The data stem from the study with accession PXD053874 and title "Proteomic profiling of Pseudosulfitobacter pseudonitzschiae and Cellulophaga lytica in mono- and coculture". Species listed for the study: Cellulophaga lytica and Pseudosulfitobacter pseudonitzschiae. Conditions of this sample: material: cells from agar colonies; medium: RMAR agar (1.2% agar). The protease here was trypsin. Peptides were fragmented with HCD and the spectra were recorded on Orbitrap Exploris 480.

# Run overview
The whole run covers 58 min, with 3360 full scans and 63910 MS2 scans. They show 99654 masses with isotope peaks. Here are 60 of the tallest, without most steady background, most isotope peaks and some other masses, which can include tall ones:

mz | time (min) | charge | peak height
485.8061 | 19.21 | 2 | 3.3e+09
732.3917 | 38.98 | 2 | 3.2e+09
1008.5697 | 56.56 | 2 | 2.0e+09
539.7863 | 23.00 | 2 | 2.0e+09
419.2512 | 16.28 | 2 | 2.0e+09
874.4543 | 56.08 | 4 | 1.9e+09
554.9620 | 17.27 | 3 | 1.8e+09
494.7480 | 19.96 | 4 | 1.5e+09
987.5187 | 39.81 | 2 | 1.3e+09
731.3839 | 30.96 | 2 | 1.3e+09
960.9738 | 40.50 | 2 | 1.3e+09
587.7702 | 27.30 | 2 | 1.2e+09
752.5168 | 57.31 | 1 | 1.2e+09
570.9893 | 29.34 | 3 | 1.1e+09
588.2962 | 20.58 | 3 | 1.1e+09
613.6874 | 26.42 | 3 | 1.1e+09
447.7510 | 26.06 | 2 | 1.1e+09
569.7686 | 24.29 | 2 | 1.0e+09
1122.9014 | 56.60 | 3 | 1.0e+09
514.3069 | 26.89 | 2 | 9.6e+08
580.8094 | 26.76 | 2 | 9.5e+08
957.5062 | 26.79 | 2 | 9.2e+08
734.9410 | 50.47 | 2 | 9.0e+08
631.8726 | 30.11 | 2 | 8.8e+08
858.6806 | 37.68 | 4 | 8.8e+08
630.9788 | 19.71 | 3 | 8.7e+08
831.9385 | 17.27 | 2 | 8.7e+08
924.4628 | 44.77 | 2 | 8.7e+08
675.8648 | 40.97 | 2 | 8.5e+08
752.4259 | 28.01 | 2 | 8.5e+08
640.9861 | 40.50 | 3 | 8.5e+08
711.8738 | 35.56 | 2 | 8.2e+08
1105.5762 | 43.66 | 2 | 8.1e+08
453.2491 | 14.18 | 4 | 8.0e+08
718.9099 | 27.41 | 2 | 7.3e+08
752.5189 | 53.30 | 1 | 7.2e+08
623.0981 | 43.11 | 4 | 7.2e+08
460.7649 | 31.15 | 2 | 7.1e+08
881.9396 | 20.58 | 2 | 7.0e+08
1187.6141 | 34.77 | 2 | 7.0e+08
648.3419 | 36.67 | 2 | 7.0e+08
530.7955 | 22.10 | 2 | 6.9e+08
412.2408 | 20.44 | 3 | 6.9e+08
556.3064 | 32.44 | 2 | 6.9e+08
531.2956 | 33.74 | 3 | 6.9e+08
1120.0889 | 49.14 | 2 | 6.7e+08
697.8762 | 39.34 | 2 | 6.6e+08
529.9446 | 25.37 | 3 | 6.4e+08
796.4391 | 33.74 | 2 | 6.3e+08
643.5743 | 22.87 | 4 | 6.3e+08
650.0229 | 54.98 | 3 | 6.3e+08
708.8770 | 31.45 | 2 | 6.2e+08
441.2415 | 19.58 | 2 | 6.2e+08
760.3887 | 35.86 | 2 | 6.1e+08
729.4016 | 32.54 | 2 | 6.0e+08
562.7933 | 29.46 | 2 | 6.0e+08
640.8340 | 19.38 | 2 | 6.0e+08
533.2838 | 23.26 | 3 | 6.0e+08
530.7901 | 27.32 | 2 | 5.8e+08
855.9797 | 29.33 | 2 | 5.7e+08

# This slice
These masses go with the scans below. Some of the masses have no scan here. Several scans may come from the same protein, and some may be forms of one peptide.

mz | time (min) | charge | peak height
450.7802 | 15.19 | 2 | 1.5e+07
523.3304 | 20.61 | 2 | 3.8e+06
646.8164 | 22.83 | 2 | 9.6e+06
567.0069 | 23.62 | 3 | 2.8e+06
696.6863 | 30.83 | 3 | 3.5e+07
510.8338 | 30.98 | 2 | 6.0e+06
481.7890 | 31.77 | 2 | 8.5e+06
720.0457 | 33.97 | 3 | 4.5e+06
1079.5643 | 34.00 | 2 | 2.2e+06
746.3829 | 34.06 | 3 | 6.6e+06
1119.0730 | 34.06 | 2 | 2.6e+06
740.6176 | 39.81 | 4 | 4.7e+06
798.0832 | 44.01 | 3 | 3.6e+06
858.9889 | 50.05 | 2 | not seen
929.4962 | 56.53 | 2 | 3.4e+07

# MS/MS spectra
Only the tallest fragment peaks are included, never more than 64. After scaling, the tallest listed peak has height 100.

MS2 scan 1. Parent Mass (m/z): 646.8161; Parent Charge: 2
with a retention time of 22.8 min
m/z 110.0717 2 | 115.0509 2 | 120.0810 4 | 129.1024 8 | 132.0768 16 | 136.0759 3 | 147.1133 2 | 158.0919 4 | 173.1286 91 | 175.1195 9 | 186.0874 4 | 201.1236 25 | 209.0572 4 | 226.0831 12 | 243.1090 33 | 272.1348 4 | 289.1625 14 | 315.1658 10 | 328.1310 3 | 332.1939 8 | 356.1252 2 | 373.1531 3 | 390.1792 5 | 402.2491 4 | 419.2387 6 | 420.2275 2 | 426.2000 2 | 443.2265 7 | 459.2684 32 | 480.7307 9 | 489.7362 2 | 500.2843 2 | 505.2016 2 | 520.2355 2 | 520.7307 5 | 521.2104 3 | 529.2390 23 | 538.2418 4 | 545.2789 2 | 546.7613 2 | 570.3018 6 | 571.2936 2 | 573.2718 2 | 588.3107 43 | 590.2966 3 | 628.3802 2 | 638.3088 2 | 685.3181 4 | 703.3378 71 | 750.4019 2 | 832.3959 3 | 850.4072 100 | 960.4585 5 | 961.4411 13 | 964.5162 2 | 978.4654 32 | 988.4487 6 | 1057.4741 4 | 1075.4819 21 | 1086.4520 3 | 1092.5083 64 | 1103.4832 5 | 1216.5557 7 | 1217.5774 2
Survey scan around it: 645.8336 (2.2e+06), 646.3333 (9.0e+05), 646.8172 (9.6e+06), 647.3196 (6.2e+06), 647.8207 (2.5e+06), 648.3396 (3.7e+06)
Rank 1: SINQFDEGINR [99%]
Protein: DEAD/DEAH box helicase domain protein (Celly_2813, F0RBI0)
Fragment matches: 120.08 imm F, 158.09 y1-NH3, 173.13 a2, 175.12 y1, 201.12 b2, 243.11 internal NQ, 272.13 y2-NH3, 289.16 y2, 315.17 b3, 390.18 internal NQF, 402.25 y3, 426.20 b4-NH3, 443.23 b4, 459.27 y4, 480.73 y8-H2O++, 489.74 y8++, 505.20 internal NQFD, 538.24 y9-NH3++, 546.76 y9++, 570.30 y5-H2O, 573.27 b5-NH3, 588.31 y5, 590.30 b5, 638.31 p-NH3++, 703.34 y6, 832.40 y7-H2O, 850.41 y7, 960.46 y8-H2O, 961.44 y8-NH3, 978.47 y8, 1075.48 y9-NH3, 1092.51 y9

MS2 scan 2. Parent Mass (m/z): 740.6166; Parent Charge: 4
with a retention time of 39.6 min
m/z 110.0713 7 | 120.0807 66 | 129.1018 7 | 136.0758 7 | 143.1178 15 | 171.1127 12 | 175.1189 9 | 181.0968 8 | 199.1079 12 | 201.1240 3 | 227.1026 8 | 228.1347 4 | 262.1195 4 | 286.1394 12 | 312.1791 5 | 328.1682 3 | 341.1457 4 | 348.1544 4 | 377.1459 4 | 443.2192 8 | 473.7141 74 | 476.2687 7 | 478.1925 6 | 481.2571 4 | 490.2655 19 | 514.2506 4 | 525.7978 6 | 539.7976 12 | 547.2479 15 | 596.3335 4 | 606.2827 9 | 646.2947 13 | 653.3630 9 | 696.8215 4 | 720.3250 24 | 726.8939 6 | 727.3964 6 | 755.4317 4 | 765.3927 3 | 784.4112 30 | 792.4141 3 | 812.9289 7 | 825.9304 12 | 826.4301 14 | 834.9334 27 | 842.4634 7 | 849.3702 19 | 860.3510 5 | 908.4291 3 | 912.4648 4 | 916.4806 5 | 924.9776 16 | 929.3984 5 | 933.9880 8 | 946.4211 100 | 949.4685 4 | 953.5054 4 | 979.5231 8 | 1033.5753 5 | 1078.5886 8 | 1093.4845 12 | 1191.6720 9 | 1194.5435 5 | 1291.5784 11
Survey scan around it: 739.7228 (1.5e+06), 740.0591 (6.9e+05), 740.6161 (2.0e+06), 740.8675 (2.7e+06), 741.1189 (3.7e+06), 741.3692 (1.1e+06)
Rank 1: GLDLDKISHVINFDTPTFPENYMHR [99%]
Protein: DEAD/DEAH box helicase domain protein (Celly_2813, F0RBI0)
Fragment matches: 110.07 imm H, 120.08 imm F, 136.08 imm Y, 143.12 a2, 171.11 b2, 175.12 y1, 181.10 internal TP-H2O, 199.11 internal TP, 201.12 internal IS, 227.10 internal PE, 228.13 internal IN, 262.12 internal NF, 286.14 b3, 312.18 y2, 341.15 internal PEN, 377.15 internal NFD, 443.22 y3, 473.71 y7++, 478.19 internal NFDT, 481.26 b9-H2O++, 490.27 b9++, 514.25 b5, 539.80 b10++, 547.25 y8++, 606.28 y4, 646.29 y10++, 653.36 b12++, 696.82 y11++, 720.33 y5, 726.89 b13++, 727.40 b13++ 13C, 755.43 b7, 784.41 b14++, 825.93 b15-H2O++, 826.43 b15-H2O++ 13C, 834.93 b15++, 842.46 b8, 849.37 y6, 924.98 b17-H2O++, 929.40 y7-NH3, 933.99 b17++, 946.42 y7, 979.52 b9, 1078.59 b10, 1093.48 y8, 1191.67 b11, 1194.54 y9, 1291.58 y10

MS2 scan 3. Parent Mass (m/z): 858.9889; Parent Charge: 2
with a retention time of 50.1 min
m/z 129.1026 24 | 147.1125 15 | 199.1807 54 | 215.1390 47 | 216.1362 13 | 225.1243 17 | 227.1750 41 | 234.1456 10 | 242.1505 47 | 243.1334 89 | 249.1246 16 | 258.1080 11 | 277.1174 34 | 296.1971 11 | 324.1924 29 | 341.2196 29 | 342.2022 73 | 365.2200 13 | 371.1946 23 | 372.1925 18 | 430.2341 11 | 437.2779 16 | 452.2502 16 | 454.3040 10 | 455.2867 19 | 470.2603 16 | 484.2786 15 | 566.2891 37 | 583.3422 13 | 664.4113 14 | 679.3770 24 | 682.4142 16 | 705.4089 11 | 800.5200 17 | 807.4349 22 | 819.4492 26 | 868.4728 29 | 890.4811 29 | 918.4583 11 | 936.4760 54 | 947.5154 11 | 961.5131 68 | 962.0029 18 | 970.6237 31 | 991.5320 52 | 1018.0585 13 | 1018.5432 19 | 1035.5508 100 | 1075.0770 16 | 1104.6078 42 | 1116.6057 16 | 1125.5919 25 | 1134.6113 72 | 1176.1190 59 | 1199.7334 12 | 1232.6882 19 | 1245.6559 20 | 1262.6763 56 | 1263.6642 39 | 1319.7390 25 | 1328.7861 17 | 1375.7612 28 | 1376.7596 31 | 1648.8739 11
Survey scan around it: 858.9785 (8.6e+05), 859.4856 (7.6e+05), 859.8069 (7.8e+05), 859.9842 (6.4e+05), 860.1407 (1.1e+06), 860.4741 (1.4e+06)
Rank 1: ELVLQVVEQINSFAK [90%]
Protein: DEAD/DEAH box helicase domain protein (Celly_2813, F0RBI0)
Fragment matches: 129.10 y1-H2O, 147.11 y1, 215.14 a2, 225.12 b2-H2O, 242.15 internal LQ, 243.13 b2, 258.11 internal EQ, 324.19 b3-H2O, 341.22 internal VLQ, 342.20 b3, 365.22 y3, 371.19 internal EQI, 437.28 b4-H2O, 452.25 y4, 454.30 internal LVLQ, 455.29 b4, 470.26 internal VEQI, 566.29 y5, 583.34 b5, 664.41 b6-H2O, 679.38 y6, 682.41 b6, 807.43 y7, 918.46 y8-H2O, 936.48 y8, 1035.55 y9, 1116.61 y10-H2O, 1134.61 y10, 1245.66 y11-NH3, 1262.68 y11, 1375.76 y12, 1376.76 y12 13C
Looks chimeric with: ILTTNLWSSELSKLTANAFLAQR, 3+, precursor 859.81. Ions: 227.18 b2, 705.41 y6, 819.45 y7, 890.48 y8, 991.53 y9, 1319.74 y12

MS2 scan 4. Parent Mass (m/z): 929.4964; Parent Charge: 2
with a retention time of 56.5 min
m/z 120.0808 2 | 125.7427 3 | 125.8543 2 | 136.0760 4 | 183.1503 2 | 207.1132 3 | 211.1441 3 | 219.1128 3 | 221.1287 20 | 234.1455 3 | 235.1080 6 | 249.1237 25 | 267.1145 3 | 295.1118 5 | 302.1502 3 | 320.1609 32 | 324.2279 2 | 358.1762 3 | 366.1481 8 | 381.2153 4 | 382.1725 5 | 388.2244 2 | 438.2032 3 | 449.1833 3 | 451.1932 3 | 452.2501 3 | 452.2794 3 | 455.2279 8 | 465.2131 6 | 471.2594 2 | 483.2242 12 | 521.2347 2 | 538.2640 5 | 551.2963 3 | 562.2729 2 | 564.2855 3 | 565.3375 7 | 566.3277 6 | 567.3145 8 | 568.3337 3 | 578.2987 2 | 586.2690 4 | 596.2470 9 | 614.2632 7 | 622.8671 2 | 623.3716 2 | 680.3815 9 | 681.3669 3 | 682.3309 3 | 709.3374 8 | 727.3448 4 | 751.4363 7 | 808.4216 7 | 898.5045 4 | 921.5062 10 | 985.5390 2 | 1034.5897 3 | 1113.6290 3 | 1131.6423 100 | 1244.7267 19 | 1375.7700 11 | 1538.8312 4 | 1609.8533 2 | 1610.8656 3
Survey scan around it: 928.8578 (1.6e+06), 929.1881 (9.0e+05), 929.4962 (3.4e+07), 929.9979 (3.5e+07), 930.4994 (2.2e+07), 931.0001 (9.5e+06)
Rank 1: TFAYMLPILQDLAFSK [99%]
Protein: DEAD/DEAH box helicase domain protein (Celly_2813, F0RBI0)
Fragment matches: 120.08 imm F, 136.08 imm Y, 183.15 internal LP-CO, 207.11 internal AY-CO, 211.14 internal LP, 219.11 internal FA, 221.13 a2, 234.15 y2, 235.11 internal AY, 249.12 b2, 267.11 internal YM-CO, 295.11 internal YM, 302.15 b3-H2O, 320.16 b3, 324.23 internal LPI, 366.15 internal AYM, 381.22 y3, 452.25 y4, 455.23 a4, 465.21 b4-H2O, 483.22 b4, 565.34 y5, 566.33 y10++, 567.31 internal PILQD, 586.27 a5, 614.26 b5, 622.87 y11++, 623.37 y11++ 13C, 709.34 b6-H2O, 727.34 b6, 808.42 y7, 921.51 y8, 1034.59 y9, 1113.63 y10-H2O, 1131.64 y10, 1244.73 y11, 1375.77 y12, 1538.83 y13

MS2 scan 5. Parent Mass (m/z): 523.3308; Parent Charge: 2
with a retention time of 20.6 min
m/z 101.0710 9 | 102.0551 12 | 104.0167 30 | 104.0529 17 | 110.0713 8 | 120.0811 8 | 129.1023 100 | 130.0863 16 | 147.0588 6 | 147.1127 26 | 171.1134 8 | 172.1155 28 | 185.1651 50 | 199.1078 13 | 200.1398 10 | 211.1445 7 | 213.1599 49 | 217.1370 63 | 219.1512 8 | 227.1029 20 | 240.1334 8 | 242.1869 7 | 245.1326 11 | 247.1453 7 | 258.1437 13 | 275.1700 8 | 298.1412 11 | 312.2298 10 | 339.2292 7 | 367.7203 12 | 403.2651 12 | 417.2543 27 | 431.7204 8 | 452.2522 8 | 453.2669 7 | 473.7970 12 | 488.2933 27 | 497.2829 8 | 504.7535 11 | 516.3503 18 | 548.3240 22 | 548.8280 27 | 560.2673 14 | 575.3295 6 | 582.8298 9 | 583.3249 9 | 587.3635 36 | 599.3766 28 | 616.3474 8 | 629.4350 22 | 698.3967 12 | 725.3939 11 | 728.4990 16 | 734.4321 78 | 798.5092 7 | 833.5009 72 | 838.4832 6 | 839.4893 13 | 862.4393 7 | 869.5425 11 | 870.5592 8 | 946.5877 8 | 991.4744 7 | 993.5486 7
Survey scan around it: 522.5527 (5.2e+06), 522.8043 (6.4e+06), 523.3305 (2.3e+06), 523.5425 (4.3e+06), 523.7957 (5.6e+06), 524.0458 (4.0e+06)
Rank 1: VLVFVANKR [99%]
Protein: DEAD/DEAH box helicase domain protein (Celly_2813, F0RBI0)
Fragment matches: 120.08 imm F, 185.17 a2, 213.16 b2, 312.23 b3, 367.72 y6++, 417.25 y3, 473.80 y8++, 488.29 y4, 587.36 y5, 734.43 y6, 833.50 y7, 946.59 y8
Looks chimeric with: MLPPKEPPTDEQVILKQK, 4+, precursor 523.54. Ions: 147.11 y1, 245.13 b2, 275.17 y2, 403.27 y3, 516.35 y4, 629.44 y5, 728.50 y6

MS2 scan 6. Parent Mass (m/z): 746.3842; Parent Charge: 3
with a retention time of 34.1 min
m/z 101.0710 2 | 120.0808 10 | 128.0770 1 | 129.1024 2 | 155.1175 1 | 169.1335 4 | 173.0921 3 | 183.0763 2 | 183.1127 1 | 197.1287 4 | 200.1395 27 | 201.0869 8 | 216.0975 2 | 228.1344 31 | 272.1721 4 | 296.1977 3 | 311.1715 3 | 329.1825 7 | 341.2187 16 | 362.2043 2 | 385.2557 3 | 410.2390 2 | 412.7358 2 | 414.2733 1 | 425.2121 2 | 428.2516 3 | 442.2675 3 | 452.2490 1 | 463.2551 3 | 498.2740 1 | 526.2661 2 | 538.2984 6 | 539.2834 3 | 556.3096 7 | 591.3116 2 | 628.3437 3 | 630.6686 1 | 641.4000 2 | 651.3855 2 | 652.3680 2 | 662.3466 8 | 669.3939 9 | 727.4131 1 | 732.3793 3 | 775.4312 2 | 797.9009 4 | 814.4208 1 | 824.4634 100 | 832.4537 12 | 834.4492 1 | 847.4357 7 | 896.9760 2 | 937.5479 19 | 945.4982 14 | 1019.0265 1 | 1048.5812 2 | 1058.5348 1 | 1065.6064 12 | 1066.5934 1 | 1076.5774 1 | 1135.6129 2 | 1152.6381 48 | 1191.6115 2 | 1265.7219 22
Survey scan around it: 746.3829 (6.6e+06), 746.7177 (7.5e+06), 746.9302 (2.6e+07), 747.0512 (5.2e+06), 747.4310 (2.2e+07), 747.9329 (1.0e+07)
Rank 1: EAFPVVMSGKDMIGIAQTGTGK [99%]
Protein: DEAD/DEAH box helicase domain protein (Celly_2813, F0RBI0)
Fragment matches: 101.07 imm Q, 120.08 imm F, 129.10 y1-H2O, 173.09 a2, 183.08 b2-H2O, 201.09 b2, 362.20 y4, 463.26 y5, 526.27 b5-H2O, 591.31 y6, 630.67 y19+++, 662.35 y7, 732.38 y15++, 775.43 y8, 797.90 y16++, 832.45 y9, 847.44 y17++, 896.98 y18++, 945.50 y19++, 1019.03 y20++, 1076.58 y11, 1191.61 y12
Looks chimeric with: NIISQIPVNELPR, 2+, precursor 746.93. Ions: 228.13 b2, 272.17 y2, 341.22 b3, 385.26 y3, 428.25 b4, 556.31 b5, 628.34 y5, 669.39 b6, 727.41 y6, 824.46 y7, 937.55 y8, 1065.61 y9, 1152.64 y10, 1265.72 y11

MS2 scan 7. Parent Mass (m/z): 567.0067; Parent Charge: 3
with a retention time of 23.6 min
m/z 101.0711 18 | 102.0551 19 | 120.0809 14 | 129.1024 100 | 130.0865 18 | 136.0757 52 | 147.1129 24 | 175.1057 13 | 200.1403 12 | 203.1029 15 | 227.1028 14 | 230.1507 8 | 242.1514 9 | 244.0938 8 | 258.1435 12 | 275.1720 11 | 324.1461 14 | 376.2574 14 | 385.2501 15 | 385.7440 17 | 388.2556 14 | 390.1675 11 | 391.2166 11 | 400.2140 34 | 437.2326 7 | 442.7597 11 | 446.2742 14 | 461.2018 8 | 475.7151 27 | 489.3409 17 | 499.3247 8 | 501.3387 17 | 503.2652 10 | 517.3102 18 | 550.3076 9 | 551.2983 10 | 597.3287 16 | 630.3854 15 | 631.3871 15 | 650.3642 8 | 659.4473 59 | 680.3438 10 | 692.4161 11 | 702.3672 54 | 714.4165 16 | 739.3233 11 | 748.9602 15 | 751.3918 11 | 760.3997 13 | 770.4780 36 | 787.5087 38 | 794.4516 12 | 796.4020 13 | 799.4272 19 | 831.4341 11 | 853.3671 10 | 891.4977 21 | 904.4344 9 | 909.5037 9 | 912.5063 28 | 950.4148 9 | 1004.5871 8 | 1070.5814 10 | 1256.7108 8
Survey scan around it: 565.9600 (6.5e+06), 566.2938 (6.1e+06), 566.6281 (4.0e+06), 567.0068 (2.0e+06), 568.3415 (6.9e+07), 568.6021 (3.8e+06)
Rank 1: TTLKEEPIQGILTKK [99%]
Protein: FAD dependent oxidoreductase (Celly_3123, F0RDY5)
Fragment matches: 101.07 imm Q, 102.06 imm E, 129.10 y1-H2O, 130.09 y1-NH3, 147.11 y1, 175.11 a2, 203.10 b2, 376.26 y3, 385.25 y7-H2O++, 385.74 y7-NH3++, 400.21 b7++, 489.34 y4, 499.32 y9++, 597.33 b11-NH3++, 659.45 y6, 692.42 y12++, 702.37 b6, 748.96 y13++, 770.48 y7-NH3, 787.51 y7, 799.43 b7, 912.51 b8
Looks chimeric with: HWLVSGAPNYNEEGK, 3+, precursor 567.61. Ions: 324.15 b2, 437.23 b3, 739.32 y6, 751.39 b7, 853.37 y7

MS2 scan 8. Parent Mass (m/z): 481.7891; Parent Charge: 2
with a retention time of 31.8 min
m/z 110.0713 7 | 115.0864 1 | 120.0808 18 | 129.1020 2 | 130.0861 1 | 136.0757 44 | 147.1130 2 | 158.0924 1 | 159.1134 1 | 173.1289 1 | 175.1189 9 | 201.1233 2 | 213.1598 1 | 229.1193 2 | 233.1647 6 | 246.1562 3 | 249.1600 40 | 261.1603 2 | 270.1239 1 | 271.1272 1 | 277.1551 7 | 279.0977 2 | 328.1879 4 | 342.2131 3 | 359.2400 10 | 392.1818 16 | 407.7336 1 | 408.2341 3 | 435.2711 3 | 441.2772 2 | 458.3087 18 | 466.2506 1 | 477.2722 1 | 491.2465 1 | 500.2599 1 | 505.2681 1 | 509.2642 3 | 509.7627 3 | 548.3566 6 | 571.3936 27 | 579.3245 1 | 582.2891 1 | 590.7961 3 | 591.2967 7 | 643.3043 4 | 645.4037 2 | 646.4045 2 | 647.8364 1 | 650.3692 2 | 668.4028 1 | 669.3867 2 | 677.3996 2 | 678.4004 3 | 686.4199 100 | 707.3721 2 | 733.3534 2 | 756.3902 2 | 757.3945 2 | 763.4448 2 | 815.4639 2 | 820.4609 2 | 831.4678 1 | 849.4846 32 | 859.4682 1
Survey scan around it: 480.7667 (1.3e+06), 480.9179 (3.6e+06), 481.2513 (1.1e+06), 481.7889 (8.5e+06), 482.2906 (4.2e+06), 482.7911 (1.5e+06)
Rank 1: LYDLVLAR [99%]
Protein: DEAD/DEAH box helicase domain protein (Celly_2813, F0RBI0)
Fragment matches: 136.08 imm Y, 158.09 y1-NH3, 175.12 y1, 201.12 internal DL-CO, 213.16 internal LV, 229.12 internal DL, 246.16 y2, 249.16 a2, 277.16 b2, 279.10 internal YD, 328.19 internal DLV, 342.21 y3-NH3, 359.24 y3, 392.18 b3, 441.28 y4-NH3, 458.31 y4, 477.27 a4, 491.25 internal YDLV, 505.27 b4, 571.39 y5, 668.40 y6-H2O, 669.39 y6-NH3, 686.42 y6, 831.47 y7-H2O, 849.48 y7

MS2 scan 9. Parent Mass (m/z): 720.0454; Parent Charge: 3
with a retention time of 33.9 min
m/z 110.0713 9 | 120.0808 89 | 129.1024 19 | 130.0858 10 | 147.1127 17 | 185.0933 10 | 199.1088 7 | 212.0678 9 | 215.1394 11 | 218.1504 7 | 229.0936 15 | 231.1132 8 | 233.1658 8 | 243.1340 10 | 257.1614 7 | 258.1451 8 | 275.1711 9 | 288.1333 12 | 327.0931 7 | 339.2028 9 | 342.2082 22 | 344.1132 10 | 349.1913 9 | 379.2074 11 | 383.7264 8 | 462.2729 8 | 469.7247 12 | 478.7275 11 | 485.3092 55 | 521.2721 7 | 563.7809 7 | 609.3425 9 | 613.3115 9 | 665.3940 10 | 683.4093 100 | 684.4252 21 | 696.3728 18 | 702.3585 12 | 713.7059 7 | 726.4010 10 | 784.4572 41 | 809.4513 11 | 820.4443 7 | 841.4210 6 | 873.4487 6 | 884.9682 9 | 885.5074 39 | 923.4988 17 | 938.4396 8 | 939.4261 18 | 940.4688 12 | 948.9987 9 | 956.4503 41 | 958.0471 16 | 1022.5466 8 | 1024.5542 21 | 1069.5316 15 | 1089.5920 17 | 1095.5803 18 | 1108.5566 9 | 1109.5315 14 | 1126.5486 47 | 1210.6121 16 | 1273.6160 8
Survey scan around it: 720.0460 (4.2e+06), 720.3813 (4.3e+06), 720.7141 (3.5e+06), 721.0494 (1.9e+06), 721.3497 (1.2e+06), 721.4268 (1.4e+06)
Rank 1: QLHYAIDDLGFTTPTPIQK [99%]
Protein: DEAD/DEAH box helicase domain protein (Celly_2813, F0RBI0)
Fragment matches: 110.07 imm H, 120.08 imm F, 129.10 y1-H2O, 130.09 y1-NH3, 147.11 y1, 199.11 internal TP, 257.16 y2-H2O, 258.15 y2-NH3, 275.17 y2, 339.20 internal PIQ, 342.21 y6++, 379.21 b3, 383.73 y7-H2O++, 469.72 b8-H2O++, 478.73 b8++, 485.31 y4, 563.78 b10++, 613.31 b5, 665.39 y6-H2O, 683.41 y6, 726.40 b6, 784.46 y7, 841.42 b7, 885.51 y8, 938.44 b8-H2O, 939.43 b8-NH3, 956.45 b8, 1069.53 b9, 1089.59 y10, 1109.53 b10-NH3, 1126.55 b10, 1273.62 b11

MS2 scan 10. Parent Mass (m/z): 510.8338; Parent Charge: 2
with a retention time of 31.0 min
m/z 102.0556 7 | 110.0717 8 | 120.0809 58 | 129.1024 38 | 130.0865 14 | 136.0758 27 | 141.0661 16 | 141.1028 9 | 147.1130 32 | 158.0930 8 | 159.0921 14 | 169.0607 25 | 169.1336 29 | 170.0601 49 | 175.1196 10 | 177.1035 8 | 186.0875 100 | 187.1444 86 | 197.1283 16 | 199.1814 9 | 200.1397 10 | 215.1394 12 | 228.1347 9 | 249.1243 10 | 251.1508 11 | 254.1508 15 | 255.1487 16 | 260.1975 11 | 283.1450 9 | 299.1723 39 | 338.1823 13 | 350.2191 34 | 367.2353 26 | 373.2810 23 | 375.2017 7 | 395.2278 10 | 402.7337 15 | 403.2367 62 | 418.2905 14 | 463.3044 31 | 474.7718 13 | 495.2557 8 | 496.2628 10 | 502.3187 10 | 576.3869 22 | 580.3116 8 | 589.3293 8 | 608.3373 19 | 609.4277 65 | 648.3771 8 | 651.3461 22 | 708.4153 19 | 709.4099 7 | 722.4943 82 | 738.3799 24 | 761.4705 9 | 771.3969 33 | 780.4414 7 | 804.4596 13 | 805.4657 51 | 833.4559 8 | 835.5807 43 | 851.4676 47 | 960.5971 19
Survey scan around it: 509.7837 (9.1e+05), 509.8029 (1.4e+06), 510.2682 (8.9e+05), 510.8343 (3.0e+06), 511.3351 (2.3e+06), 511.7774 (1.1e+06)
Rank 1: ANLLVHLLK [99%]
Protein: DEAD/DEAH box helicase domain protein (Celly_2813, F0RBI0)
Fragment matches: 110.07 imm H, 129.10 y1-H2O, 130.09 y1-NH3, 147.11 y1, 158.09 a2, 169.06 b2-NH3, 186.09 b2, 260.20 y2, 299.17 b3, 350.22 internal LVH, 373.28 y3, 395.23 b4-NH3, 418.29 y7++, 463.30 internal LLVH, 502.32 p-NH3++, 722.49 y6, 761.47 b7, 835.58 y7

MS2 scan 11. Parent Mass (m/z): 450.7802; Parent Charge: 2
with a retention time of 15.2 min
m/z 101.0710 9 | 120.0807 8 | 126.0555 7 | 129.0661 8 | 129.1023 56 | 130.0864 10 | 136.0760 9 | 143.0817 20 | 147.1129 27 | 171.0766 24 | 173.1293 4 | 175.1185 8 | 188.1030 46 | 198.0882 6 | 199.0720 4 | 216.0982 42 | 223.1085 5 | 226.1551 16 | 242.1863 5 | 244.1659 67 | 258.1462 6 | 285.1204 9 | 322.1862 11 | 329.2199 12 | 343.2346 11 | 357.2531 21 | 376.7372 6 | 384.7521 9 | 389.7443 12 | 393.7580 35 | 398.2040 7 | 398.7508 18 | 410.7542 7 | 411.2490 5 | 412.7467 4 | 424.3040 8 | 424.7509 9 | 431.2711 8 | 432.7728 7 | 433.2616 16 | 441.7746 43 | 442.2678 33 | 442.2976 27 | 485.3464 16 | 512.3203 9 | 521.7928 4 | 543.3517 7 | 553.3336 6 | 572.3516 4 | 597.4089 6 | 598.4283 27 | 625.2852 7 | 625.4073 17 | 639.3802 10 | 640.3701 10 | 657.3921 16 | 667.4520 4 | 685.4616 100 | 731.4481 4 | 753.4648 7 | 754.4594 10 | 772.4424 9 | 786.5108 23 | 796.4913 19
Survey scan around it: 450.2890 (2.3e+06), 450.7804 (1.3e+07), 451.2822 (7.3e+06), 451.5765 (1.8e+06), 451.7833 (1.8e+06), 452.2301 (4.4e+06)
Rank 1: KEIALQAK [35%]
Protein: FAD dependent oxidoreductase (Celly_3123, F0RDY5), if the peptide is right
Fragment matches: 101.07 imm Q, 129.10 y1-H2O, 130.09 y1-NH3, 147.11 y1, 258.15 b2, 343.23 a3, 441.77 p-H2O++, 442.27 b4, 754.46 b7, 772.44 y7

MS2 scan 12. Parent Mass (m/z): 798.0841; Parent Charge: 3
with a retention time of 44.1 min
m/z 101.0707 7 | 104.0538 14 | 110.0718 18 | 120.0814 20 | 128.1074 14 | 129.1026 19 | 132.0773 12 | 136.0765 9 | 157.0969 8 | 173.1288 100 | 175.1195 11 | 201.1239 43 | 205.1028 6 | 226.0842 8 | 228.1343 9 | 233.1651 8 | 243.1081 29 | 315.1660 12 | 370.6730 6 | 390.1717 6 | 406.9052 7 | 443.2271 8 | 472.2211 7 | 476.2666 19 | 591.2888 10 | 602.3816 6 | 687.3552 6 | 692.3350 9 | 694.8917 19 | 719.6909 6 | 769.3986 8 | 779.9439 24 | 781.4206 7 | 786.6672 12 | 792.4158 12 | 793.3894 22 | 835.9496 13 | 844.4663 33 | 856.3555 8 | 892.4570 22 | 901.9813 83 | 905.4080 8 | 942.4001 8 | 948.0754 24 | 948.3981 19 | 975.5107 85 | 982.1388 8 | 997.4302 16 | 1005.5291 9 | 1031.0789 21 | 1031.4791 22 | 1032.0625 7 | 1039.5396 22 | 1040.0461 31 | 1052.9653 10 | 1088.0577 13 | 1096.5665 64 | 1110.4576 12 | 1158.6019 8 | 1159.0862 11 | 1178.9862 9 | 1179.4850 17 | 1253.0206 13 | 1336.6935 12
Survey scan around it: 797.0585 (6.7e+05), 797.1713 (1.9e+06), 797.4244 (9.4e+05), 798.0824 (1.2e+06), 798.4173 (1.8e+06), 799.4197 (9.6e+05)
Against scan 1, this peptide measures about 1099.61 Da heavier. Shared peaks include that scan's b2, b3, b4 and y1. Shifted by that mass, divided by the ion's charge: scan 1's y8++ to 1039.54 (y18++ here), y9++ to 1096.57 (y19++ here).
Rank 1: SINQFDEGINRILVTTDVMAR [99%]
Protein: DEAD/DEAH box helicase domain protein (Celly_2813, F0RBI0)
Fragment matches: 101.07 imm Q, 104.05 imm M, 120.08 imm F, 173.13 a2, 175.12 y1, 201.12 b2, 228.13 internal IN, 243.11 internal NQ, 315.17 b3, 443.23 b4, 476.27 y4, 591.29 y5, 692.34 y6, 694.89 y12++, 779.94 y14++, 792.42 p-NH3+++, 793.39 y7, 835.95 y15-NH3++, 844.47 y15++, 892.46 y8, 901.98 y16++, 975.51 y17++, 1005.53 y9, 1039.54 y18++, 1040.05 y18++ 13C, 1088.06 y19-NH3++, 1096.57 y19++

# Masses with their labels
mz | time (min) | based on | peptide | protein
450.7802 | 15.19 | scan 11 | KEIALQAK (only a guess) | FAD dependent oxidoreductase (F0RDY5), if the peptide is right
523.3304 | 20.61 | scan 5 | VLVFVANKR | DEAD/DEAH box helicase domain protein (F0RBI0)
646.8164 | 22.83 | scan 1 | SINQFDEGINR | DEAD/DEAH box helicase domain protein (F0RBI0)
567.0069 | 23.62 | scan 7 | TTLKEEPIQGILTKK | FAD dependent oxidoreductase (F0RDY5)
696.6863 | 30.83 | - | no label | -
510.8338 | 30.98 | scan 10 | ANLLVHLLK | DEAD/DEAH box helicase domain protein (F0RBI0)
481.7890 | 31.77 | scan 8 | LYDLVLAR | DEAD/DEAH box helicase domain protein (F0RBI0)
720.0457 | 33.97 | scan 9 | QLHYAIDDLGFTTPTPIQK | DEAD/DEAH box helicase domain protein (F0RBI0)
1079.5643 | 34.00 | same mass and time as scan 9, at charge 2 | QLHYAIDDLGFTTPTPIQK | DEAD/DEAH box helicase domain protein (F0RBI0)
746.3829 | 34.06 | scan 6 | EAFPVVMSGKDMIGIAQTGTGK | DEAD/DEAH box helicase domain protein (F0RBI0)
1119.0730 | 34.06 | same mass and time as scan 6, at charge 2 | EAFPVVMSGKDMIGIAQTGTGK | DEAD/DEAH box helicase domain protein (F0RBI0)
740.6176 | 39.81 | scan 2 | GLDLDKISHVINFDTPTFPENYMHR | DEAD/DEAH box helicase domain protein (F0RBI0)
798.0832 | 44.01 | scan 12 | SINQFDEGINRILVTTDVMAR | DEAD/DEAH box helicase domain protein (F0RBI0)
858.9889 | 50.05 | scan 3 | ELVLQVVEQINSFAK | DEAD/DEAH box helicase domain protein (F0RBI0)
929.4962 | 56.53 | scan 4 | TFAYMLPILQDLAFSK | DEAD/DEAH box helicase domain protein (F0RBI0)

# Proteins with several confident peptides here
- Scans 1, 2, 3, 4, 5, 6, 8, 9, 10 and 12: 10 peptides of DEAD/DEAH box helicase domain protein (Celly_2813, F0RBI0). These scans cover residues 12-68, 82-96, 132-139, 230-238, 246-254 and 286-331 of its 450 residues.